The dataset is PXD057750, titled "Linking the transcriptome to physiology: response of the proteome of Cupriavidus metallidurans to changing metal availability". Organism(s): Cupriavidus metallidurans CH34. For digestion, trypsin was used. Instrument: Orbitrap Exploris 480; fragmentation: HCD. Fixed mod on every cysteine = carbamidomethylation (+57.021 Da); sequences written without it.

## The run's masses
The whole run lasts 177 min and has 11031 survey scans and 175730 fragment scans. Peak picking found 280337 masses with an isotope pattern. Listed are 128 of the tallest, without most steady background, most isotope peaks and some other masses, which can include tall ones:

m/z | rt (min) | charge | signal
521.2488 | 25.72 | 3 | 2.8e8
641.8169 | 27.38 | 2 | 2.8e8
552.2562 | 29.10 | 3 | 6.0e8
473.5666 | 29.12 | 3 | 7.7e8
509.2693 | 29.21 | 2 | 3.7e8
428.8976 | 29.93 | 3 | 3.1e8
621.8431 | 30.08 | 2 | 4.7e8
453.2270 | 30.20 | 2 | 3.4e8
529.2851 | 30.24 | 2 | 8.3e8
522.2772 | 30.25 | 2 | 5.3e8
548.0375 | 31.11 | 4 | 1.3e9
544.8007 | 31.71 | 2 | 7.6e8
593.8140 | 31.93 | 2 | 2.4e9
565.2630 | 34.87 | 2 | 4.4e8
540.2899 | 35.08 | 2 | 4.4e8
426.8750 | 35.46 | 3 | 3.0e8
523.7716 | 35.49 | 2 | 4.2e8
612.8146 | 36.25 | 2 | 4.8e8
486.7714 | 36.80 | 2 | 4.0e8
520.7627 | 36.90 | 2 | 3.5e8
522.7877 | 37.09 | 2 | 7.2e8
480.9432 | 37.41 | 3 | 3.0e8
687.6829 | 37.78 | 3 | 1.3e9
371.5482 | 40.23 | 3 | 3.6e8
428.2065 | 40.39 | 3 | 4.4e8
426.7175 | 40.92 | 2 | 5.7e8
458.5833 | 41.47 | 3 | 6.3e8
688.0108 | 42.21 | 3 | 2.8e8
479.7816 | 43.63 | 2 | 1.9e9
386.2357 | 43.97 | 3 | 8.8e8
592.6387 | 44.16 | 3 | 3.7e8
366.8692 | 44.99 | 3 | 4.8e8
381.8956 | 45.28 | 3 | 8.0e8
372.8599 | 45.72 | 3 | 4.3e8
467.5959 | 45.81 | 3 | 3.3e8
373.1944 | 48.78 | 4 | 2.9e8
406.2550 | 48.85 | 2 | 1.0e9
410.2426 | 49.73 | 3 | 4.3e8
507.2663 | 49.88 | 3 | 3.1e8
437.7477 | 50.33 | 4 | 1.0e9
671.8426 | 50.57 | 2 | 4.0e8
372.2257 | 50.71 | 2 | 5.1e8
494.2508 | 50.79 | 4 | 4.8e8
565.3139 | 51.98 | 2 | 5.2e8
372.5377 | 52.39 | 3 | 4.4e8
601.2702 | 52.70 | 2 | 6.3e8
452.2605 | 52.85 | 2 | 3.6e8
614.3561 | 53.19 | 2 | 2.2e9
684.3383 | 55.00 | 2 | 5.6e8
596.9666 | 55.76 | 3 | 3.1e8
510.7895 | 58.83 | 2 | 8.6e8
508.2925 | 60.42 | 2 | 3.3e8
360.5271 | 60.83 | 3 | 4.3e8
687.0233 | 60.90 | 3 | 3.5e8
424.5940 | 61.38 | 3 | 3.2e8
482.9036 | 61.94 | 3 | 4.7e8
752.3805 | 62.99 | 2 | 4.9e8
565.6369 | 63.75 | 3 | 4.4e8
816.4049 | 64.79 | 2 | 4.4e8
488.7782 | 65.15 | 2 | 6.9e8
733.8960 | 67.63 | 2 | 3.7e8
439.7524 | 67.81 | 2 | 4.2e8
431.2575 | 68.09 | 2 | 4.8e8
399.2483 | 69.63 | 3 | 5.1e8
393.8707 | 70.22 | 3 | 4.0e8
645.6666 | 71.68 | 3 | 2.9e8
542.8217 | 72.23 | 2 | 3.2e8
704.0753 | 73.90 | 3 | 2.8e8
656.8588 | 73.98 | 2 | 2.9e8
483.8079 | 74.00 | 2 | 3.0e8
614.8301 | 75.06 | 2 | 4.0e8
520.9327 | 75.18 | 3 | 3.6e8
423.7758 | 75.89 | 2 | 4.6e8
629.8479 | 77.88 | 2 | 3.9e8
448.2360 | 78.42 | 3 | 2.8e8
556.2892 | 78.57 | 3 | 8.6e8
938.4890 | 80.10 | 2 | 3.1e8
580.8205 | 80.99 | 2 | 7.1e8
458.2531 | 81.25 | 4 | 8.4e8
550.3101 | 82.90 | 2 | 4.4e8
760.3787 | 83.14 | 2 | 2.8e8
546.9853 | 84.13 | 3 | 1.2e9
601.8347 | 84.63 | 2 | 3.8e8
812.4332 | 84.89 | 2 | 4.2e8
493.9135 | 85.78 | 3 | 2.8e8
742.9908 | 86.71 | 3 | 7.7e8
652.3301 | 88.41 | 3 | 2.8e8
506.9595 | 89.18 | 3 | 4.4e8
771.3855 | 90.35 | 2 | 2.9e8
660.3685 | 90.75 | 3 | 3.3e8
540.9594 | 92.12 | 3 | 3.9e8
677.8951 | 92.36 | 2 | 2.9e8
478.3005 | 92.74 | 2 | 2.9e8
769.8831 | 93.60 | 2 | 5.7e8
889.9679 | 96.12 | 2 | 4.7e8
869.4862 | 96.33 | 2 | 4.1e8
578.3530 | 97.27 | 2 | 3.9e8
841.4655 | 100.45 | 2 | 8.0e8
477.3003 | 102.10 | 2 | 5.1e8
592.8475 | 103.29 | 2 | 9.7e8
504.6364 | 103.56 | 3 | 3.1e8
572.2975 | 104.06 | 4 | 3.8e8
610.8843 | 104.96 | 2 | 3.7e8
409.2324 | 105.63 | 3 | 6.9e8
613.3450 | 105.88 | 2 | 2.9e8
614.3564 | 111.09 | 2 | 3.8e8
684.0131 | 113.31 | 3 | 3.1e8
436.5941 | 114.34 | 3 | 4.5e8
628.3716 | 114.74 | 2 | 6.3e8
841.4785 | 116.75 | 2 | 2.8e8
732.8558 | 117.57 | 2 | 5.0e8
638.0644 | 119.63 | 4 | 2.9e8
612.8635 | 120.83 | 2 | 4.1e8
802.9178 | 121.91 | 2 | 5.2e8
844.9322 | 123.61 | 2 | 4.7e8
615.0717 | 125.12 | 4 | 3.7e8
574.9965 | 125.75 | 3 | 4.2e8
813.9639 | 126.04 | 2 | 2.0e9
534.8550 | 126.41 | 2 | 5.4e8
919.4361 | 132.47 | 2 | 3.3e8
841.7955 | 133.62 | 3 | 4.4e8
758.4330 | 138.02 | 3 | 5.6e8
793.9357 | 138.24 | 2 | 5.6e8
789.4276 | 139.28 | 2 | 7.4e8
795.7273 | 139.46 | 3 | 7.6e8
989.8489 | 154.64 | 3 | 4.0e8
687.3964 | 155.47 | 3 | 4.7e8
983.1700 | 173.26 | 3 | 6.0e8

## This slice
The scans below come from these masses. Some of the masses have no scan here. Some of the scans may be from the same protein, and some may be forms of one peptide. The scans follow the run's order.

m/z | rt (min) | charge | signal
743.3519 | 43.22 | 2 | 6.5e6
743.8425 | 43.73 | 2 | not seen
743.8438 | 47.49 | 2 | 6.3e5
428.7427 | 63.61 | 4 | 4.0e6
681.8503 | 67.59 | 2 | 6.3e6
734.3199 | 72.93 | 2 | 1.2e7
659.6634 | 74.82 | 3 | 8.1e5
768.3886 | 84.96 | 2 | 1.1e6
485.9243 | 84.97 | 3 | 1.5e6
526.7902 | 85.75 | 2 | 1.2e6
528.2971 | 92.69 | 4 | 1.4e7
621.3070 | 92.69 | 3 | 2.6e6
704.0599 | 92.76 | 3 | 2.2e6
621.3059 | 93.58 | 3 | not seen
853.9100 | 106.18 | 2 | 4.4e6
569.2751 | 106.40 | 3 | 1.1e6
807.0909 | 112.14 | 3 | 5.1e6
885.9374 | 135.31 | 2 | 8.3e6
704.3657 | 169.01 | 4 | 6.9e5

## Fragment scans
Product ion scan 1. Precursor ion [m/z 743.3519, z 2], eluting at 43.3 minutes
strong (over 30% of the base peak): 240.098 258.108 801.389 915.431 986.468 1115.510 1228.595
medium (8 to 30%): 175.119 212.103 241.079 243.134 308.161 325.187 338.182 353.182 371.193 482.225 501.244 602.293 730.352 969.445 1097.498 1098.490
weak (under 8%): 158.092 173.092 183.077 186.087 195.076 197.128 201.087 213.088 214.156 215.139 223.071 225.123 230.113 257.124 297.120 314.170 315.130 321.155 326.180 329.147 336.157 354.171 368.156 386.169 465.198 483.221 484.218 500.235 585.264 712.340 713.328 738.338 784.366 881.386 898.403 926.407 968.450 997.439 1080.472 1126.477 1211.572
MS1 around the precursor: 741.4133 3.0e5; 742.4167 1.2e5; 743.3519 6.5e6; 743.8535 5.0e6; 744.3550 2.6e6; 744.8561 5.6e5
What it could be:
- EQIEANAQTYYR, 99%
Protein: Tyrosine--tRNA ligase (tyrS, Q1LRC3)
Explained peaks: 1115.510 = y9; 986.468 = y8; 258.108 = b2; 240.098 = b2-18; 1228.595 = y10; 915.431 = y7; 801.389 = y6; 353.182 = b3-18; 175.119 = y1; 243.134 = internal IE; 730.352 = y5; 602.293 = y4; 1098.490 = y9-17; 241.079 = b2-17; 501.244 = y3; 1097.498 = y9-18; 338.182 = y2; 371.193 = b3; 969.445 = y8-17; 482.225 = b4-18; 898.403 = y7-17; 215.139 = internal IE-28; 321.155 = y2-17; 230.113 = a2; 297.120 = internal EAN-18; 713.328 = y5-17; 158.092 = y1-17; 1211.572 = y10-17; 186.087 = internal AN; 738.338 = b7-18; 484.218 = y3-17; 314.170 = internal IEA; 201.087 = internal EA; 315.130 = internal EAN; 712.340 = y5-18; 585.264 = y4-17; 386.169 = internal EANA; 183.077 = internal EA-18; 784.366 = y6-17; 225.123 = internal IE-18; 500.235 = b4; 257.124 = internal ANA; 173.092 = internal EA-28

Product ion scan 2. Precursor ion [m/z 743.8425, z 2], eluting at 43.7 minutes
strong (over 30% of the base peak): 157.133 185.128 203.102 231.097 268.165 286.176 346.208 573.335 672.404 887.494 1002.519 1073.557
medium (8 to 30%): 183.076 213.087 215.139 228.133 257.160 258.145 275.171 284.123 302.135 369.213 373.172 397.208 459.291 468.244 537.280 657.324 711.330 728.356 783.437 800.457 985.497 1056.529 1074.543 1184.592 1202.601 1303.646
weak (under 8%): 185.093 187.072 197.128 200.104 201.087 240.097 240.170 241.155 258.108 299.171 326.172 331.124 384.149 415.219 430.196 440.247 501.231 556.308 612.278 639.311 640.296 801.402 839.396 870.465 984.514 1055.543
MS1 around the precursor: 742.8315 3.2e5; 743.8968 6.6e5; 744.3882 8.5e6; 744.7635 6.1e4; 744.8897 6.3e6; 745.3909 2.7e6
What it could be: none found

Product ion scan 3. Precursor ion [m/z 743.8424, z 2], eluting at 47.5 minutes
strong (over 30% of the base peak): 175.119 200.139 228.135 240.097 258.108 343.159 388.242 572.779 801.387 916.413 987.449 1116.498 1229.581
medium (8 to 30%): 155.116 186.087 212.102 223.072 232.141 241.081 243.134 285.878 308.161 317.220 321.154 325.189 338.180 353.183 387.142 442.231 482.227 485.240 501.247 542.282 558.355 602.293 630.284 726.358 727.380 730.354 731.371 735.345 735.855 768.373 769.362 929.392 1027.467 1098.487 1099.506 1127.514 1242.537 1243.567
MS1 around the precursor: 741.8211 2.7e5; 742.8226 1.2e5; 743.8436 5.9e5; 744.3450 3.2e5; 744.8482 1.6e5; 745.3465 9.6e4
Compared with scan 1, this peptide measures about 0.98 Da heavier. Recurring here: that scan's b2, y1, y2, y3, y4, y5 and y6. Moved by the same mass: scan 1's y7 to 916.413, y8 to 987.449, y9 to 1116.498, y10 to 1229.581.
What it could be:
- EQIEAN[Deamidated]AQTYYR, 99%
Protein: Tyrosine--tRNA ligase (tyrS, Q1LRC3)
Explained peaks: 987.449 = y8; 1116.498 = y9; 258.108 = b2; 240.097 = b2-18; 175.119 = y1; 801.387 = y6; 1229.581 = y10; 916.413 = y7; 602.293 = y4; 353.183 = b3-18; 243.134 = internal IE; 730.354 = y5; 241.081 = b2-17; 442.231 = internal QIEA; 501.247 = y3; 338.180 = y2; 1098.487 = y9-18; 482.227 = b4-18; 321.154 = y2-17

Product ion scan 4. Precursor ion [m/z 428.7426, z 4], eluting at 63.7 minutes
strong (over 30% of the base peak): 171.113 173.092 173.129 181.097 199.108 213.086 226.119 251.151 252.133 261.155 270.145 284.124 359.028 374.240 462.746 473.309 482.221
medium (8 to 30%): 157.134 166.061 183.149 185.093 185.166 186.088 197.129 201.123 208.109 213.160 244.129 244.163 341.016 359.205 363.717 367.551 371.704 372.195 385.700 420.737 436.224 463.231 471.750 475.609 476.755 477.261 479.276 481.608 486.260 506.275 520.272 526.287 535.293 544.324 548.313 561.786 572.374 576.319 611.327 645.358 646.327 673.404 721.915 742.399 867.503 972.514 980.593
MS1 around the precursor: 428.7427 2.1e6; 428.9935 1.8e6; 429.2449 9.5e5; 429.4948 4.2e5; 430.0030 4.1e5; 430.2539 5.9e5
What it could be:
- PTAPDIHLGHTVVLNK, 99%
Protein: Tyrosine--tRNA ligase (tyrS, Q1LRC3)
Explained peaks: 261.155 = y2; 171.113 = a2; 252.133 = b3-18; 473.309 = y4; 181.097 = b2-18; 199.108 = b2; 482.221 = b5; 374.240 = y3; 284.124 = internal APD; 270.145 = b3; 244.129 = y2-17; 481.608 = y13^3+; 463.231 = internal PDIH; 572.374 = y5; 980.593 = y9; 611.327 = b12-18^2+; 520.272 = b10^2+; 867.503 = y8; 561.786 = b11-18^2+; 721.915 = y13^2+

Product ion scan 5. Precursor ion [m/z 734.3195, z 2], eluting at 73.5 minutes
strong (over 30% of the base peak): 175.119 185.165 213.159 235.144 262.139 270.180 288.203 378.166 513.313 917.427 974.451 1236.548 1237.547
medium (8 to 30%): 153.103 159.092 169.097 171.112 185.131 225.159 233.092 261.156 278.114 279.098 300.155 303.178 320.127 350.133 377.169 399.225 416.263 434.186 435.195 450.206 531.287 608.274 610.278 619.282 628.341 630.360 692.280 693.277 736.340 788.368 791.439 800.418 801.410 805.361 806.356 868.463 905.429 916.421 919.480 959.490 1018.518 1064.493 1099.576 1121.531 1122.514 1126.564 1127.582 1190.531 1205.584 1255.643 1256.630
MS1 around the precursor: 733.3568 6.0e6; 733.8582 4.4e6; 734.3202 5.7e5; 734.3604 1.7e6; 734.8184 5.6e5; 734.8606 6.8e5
What it could be:
- YNSEWCDPLGAR, 99%
Protein: Tyrosine--tRNA ligase (tyrS, Q1LRC3)
Explained peaks: 513.313 = y5; 175.119 = y1; 974.451 = y8; 788.368 = y7; 159.092 = immonium W; 278.114 = b2; 1190.531 = y10; 416.263 = y4; 628.341 = y6; 303.178 = y3

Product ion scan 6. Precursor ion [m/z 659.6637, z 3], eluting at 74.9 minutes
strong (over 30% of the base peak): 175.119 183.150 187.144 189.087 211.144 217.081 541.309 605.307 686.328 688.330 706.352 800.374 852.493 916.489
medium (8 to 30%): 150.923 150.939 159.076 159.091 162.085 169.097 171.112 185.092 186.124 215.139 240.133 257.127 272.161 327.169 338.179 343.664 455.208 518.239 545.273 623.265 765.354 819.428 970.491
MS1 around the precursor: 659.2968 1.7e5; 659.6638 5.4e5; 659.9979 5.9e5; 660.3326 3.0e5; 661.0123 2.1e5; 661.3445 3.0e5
What it could be:
- SEVSPAAAANYPLTPSVM[Oxidation]R, 90%
Protein: Tyrosine--tRNA ligase (tyrS, Q1LRC3)
Explained peaks: 217.081 = b2; 852.493 = y8-64; 916.489 = y8; 189.087 = a2; 605.307 = y5; 541.309 = y5-64; 175.119 = y1; 706.352 = y6; 240.133 = internal PAA; 819.428 = y7

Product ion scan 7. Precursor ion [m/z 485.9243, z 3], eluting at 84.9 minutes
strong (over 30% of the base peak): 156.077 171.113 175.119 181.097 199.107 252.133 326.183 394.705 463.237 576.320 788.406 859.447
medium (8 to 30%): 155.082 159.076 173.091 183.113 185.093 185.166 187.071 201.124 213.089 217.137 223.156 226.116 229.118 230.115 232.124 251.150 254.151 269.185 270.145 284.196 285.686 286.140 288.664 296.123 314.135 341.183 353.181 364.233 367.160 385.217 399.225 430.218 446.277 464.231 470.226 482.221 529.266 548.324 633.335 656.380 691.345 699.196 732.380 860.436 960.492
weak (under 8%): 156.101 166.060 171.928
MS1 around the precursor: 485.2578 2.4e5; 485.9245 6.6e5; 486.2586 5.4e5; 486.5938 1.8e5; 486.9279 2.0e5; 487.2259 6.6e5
What it could be:
- LGLDPTAPDIHLGH, 99%
Protein: Tyrosine--tRNA ligase (tyrS, Q1LRC3)
Explained peaks: 171.113 = b2; 788.406 = y7; 394.705 = y7^2+; 463.237 = y4; 181.097 = internal PT-18; 156.077 = y1; 252.133 = internal PTA-18; 576.320 = y5; 326.183 = y3; 199.107 = internal PT; 859.447 = y8; 201.124 = internal LD-28; 286.140 = internal GLD; 296.123 = internal DPT-18; 229.118 = internal LD; 633.335 = internal PDIHLG; 270.145 = internal PTA; 288.664 = y5^2+; 251.150 = internal IH; 399.225 = b4; 960.492 = y9; 691.345 = y6; 223.156 = internal IH-28; 529.266 = y10^2+; 430.218 = y8^2+; 364.233 = internal IHL; 232.124 = y4^2+; 155.082 = internal TA-18; 314.135 = internal DPT; 284.196 = b3; 482.221 = internal PTAPD; 173.091 = internal TA

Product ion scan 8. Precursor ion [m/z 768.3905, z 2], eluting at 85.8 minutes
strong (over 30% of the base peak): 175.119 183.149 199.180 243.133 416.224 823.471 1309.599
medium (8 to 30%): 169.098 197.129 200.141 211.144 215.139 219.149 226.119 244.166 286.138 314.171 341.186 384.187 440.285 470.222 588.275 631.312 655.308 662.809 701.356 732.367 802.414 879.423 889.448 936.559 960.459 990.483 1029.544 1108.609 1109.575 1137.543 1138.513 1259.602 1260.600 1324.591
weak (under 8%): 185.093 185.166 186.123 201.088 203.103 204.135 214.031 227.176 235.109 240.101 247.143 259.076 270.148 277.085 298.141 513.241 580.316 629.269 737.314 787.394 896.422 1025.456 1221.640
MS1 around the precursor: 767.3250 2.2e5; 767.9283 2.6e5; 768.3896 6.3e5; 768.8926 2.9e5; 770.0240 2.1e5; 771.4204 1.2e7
What it could be:
- LIGDFTSTIGDPSGR, 99%
Protein: Tyrosine--tRNA ligase (tyrS, Q1LRC3)
Explained peaks: 416.224 = y4; 199.180 = a2; 175.119 = y1; 1309.599 = y13; 889.448 = y9; 588.275 = y6; 990.483 = y10; 1137.543 = y11; 286.138 = internal IGD; 701.356 = y7; 802.414 = y8; 655.308 = y13^2+; 227.176 = b2; 513.241 = y5-18

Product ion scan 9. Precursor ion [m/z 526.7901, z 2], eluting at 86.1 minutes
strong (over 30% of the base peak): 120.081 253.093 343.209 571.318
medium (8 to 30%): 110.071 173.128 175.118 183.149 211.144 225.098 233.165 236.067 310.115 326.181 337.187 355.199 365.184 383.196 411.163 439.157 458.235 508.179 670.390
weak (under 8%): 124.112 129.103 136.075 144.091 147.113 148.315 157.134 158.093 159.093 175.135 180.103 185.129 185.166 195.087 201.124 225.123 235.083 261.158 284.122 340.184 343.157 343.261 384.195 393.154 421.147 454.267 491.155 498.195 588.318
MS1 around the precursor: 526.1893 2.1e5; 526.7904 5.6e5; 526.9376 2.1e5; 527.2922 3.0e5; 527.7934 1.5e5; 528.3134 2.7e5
What it could be:
- [Gln->pyro-Glu]-QASLVLDPAR, 99%
Protein: Tyrosine--tRNA ligase (tyrS, Q1LRC3)
Explained peaks: 343.209 = y3; 571.318 = y5; 355.199 = a4; 175.118 = y1; 670.390 = y6; 383.196 = b4; 458.235 = y4; 365.184 = b4-18; 326.181 = y3-17; 158.093 = y1-17; 284.122 = internal DPA

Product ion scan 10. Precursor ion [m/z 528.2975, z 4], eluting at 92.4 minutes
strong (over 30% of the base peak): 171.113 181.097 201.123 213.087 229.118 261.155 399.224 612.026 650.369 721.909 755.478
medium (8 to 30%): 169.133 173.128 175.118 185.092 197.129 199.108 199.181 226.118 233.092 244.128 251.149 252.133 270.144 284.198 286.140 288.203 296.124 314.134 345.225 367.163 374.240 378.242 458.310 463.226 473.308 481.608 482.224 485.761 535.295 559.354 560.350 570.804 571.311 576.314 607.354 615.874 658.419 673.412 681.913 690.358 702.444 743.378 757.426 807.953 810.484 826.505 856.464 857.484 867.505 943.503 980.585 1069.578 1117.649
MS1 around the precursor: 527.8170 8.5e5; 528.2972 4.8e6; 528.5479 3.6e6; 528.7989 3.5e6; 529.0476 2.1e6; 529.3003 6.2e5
Against scan 4, the neutral mass is about 398.22 Da heavier. Shared peaks include scan 4's y2, y3, y4, y8, y9, y13^2+ and y13^3+.
What it could be:
- LGLDPTAPDIHLGHTVVLNK, 99%
Protein: Tyrosine--tRNA ligase (tyrS, Q1LRC3)
Explained peaks: 171.113 = b2; 261.155 = y2; 721.909 = y13^2+; 399.224 = b4; 867.505 = y8; 473.308 = y4; 296.124 = internal DPT-18; 757.426 = y14^2+; 252.133 = internal PTA-18; 286.140 = internal GLD; 374.240 = y3; 980.585 = y9; 314.134 = internal DPT; 807.953 = y15^2+; 463.226 = internal PDIH; 481.608 = y13^3+; 615.874 = y11^2+; 270.144 = internal PTA; 244.128 = y2-17; 284.198 = b3; 1117.649 = y10; 607.354 = y11-17^2+; 482.224 = internal PTAPD; 810.484 = y7; 576.314 = internal PDIHL
Further peaks fit a co-eluting peptide: DLAPVTLIGR, charge 2, m/z 527.82; its peaks: 175.118 = y1; 229.118 = b2; 345.225 = y3; 458.310 = y4; 559.354 = y5; 755.478 = y7

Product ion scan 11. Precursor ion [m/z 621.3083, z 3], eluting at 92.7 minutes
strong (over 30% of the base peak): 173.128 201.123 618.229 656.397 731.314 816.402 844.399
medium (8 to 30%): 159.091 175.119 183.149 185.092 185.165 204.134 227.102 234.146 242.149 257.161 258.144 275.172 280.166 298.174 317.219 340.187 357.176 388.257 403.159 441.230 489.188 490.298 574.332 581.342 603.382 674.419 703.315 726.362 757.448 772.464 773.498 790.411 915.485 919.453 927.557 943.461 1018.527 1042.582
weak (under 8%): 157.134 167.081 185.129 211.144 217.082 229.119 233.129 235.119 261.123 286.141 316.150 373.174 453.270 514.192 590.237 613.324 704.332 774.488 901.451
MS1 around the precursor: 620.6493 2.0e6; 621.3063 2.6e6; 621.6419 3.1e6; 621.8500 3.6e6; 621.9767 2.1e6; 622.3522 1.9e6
What it could be:
- RGCDELLVESEWLQK, 99%
Protein: Tyrosine--tRNA ligase (tyrS, Q1LRC3)
Explained peaks: 731.314 = b6; 618.229 = b5; 844.399 = b7; 816.402 = a7; 159.091 = immonium W; 919.453 = y7; 790.411 = y6; 489.188 = b4; 258.144 = y2-17; 275.172 = y2; 574.332 = y4; 1018.527 = y8; 388.257 = y3; 943.461 = b8; 257.161 = y2-18; 403.159 = internal SEW; 901.451 = y7-18; 590.237 = a5
Further peaks fit a co-eluting peptide: SLDGLTPELIGK, charge 2, m/z 621.85; its peaks: 201.123 = b2; 204.134 = y2; 316.150 = b3; 317.219 = y3; 373.174 = b4; 656.397 = y6; 757.448 = y7; 927.557 = y9; 1042.582 = y10

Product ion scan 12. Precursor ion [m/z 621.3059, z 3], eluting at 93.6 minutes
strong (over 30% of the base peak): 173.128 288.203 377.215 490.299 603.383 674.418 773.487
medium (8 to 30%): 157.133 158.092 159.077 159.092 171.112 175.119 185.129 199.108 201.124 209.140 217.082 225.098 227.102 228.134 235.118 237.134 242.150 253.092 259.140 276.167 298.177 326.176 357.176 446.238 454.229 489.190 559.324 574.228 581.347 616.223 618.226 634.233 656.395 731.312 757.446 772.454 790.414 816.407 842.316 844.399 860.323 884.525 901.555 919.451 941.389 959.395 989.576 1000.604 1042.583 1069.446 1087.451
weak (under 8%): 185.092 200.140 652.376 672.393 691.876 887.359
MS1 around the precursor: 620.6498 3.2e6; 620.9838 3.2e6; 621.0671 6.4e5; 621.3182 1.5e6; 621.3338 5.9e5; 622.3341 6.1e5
The same precursor as scan 11. Shared peaks include that scan's b4, b5, b6, b7, y6 and y7.
What it could be:
- RGCDELLVESEWLQK, 90%
Protein: Tyrosine--tRNA ligase (tyrS, Q1LRC3)
Explained peaks: 731.312 = b6; 844.399 = b7; 618.226 = b5; 816.407 = a7; 919.451 = y7; 790.414 = y6; 159.092 = immonium W; 489.190 = b4

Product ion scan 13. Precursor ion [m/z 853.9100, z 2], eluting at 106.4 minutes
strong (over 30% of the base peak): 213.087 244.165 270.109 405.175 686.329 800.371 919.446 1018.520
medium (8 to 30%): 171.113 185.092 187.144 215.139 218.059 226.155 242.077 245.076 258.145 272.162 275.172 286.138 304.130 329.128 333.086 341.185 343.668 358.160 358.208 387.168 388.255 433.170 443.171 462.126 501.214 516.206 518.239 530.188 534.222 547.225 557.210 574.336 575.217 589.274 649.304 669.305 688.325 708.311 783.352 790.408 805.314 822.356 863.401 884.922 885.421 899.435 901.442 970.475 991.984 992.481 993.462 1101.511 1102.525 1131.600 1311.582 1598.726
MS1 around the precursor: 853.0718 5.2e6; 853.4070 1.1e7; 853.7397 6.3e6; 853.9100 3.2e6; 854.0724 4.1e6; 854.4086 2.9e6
What it could be:
- GCDELLVESEWLQK as its M+1 isotope, 99%
Protein: Tyrosine--tRNA ligase (tyrS, Q1LRC3)
Explained peaks: 1018.520 = y8; 919.446 = y7; 1131.600 = y9; 333.086 = b3; 790.408 = y6; 358.160 = internal DEL; 258.145 = y2-17; 388.255 = y3; 218.059 = b2; 462.126 = b4; 574.336 = y4; 901.442 = y7-18; 275.172 = y2; 575.217 = b5

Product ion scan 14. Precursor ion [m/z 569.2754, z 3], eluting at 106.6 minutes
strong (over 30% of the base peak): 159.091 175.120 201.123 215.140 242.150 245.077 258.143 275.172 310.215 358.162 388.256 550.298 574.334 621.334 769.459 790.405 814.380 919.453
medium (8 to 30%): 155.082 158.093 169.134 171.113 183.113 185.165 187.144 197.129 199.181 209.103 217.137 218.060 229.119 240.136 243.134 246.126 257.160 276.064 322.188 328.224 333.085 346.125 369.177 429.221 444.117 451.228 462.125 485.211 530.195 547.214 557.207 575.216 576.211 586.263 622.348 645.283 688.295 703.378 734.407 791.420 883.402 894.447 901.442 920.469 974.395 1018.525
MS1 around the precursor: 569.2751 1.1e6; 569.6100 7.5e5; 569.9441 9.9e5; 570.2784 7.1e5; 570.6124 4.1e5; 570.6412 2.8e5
Relative to scan 12, this peptide measures about 156.09 Da lighter. The peaks in common include scan 12's y6 and y7. Moved by the same mass: scan 12's b5 to 462.125 (b4 here), b6 to 575.216 (b5 here), b7 to 688.295 (b6 here).
What it could be:
- GCDELLVESEWLQK, 99%
Protein: Tyrosine--tRNA ligase (tyrS, Q1LRC3)
Explained peaks: 159.091 = immonium W; 790.405 = y6; 258.143 = y2-17; 358.162 = internal DEL; 574.334 = y4; 919.453 = y7; 388.256 = y3; 275.172 = y2; 257.160 = y2-18; 218.060 = b2; 688.295 = b6; 462.125 = b4; 575.216 = b5; 333.085 = b3; 703.378 = y5; 346.125 = internal ESE; 901.442 = y7-18; 1018.525 = y8; 557.207 = b5-18; 451.228 = y7-18^2+; 444.117 = b4-18

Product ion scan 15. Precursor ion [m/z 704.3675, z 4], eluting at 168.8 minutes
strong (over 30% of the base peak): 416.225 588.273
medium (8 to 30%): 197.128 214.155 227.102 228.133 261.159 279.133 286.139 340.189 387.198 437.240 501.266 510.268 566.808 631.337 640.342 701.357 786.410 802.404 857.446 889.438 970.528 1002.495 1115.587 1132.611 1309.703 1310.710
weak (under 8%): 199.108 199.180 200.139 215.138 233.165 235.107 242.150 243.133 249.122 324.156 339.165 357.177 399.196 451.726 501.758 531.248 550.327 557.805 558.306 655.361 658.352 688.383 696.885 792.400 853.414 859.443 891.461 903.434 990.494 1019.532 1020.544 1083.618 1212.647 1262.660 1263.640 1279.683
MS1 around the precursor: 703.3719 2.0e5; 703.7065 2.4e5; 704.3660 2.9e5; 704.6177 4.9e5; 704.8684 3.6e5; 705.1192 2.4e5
Compared with scan 8, this peptide measures about 1278.67 Da heavier. Recurring here: scan 8's y4, y6, y7, y8 and y9.
What it could be:
- QLQDLGHQVIFLIGDFTSTIGDPSGR, 99%
Protein: Tyrosine--tRNA ligase (tyrS, Q1LRC3)
Explained peaks: 416.225 = y4; 588.273 = y6; 640.342 = b11^2+; 701.357 = y7; 566.808 = b10^2+; 889.438 = y9; 802.404 = y8; 1115.587 = b10-17; 631.337 = b11-18^2+; 261.159 = internal IF; 197.128 = internal TI-18; 214.155 = a2; 510.268 = b9^2+; 501.266 = b9-18^2+; 1002.495 = b9-17; 228.133 = internal QV; 286.139 = internal DLG; 1132.611 = b10; 233.165 = internal IF-28; 1262.660 = b11-17; 558.306 = b10-18^2+ isotope; 1279.683 = b11; 1020.544 = b9 isotope; 451.726 = b8-18^2+; 1019.532 = b9; 501.758 = b9-17^2+; 696.885 = b12^2+; 357.177 = internal LQD; 242.150 = b2; 200.139 = internal QV-28; 903.434 = b8-17; 557.805 = b10-18^2+; 399.196 = y4-17; 531.248 = y5; 215.138 = internal TI; 792.400 = b7; 249.122 = internal FT

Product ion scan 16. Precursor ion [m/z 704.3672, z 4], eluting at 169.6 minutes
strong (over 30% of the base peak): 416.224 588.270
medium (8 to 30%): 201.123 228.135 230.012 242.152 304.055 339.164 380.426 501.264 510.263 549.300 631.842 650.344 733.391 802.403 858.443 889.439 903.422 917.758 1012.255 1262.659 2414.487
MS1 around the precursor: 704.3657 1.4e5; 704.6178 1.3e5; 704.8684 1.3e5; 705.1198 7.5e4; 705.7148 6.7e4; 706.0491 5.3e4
Same precursor as scan 15. Recurring here: that scan's b2, b9^2+, y4, y6, y8 and y9.
What it could be:
- QLQDLGHQVIFLIGDFTSTIGDPSGR, 60%
Protein: Tyrosine--tRNA ligase (tyrS, Q1LRC3), if the peptide is right
Explained peaks: 416.224 = y4; 588.270 = y6; 228.135 = internal QV; 1262.659 = b11-17; 242.152 = b2; 802.403 = y8; 889.439 = y9; 501.264 = b9-18^2+; 631.842 = b11-17^2+; 858.443 = y24^3+; 510.263 = b9^2+; 903.422 = b8-17

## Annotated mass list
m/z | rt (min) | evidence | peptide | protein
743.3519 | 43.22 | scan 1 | EQIEANAQTYYR | tyrS
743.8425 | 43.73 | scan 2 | unassigned | -
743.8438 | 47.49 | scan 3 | EQIEAN[Deamidated]AQTYYR | tyrS
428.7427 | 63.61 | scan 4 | PTAPDIHLGHTVVLNK | tyrS
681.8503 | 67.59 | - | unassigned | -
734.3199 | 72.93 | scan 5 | YNSEWCDPLGAR | tyrS
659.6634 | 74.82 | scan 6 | SEVSPAAAANYPLTPSVM[Oxidation]R | tyrS
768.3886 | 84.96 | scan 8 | LIGDFTSTIGDPSGR | tyrS
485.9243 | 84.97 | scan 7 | LGLDPTAPDIHLGH | tyrS
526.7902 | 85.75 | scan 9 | [Gln->pyro-Glu]-QASLVLDPAR | tyrS
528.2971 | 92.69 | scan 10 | LGLDPTAPDIHLGHTVVLNK | tyrS
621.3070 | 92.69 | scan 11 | RGCDELLVESEWLQK | tyrS
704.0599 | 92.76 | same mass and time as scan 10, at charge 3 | LGLDPTAPDIHLGHTVVLNK | tyrS
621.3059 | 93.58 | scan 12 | RGCDELLVESEWLQK | tyrS
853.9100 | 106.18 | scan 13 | GCDELLVESEWLQK as its M+1 isotope | tyrS
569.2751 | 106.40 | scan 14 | GCDELLVESEWLQK | tyrS
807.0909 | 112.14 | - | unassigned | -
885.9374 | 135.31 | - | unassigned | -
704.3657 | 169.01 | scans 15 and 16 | QLQDLGHQVIFLIGDFTSTIGDPSGR | tyrS

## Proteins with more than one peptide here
- Scans 1, 3, 4, 5, 6, 7, 8, 9, 10, 11, 12, 13, 14 and 15: 11 peptides of Tyrosine--tRNA ligase (tyrS, Q1LRC3). These scans cover residues 2-20, 27-41, 56-75, 78-103, 113-134 and 139-150 of its 413 residues. Scan 16 may belong here too.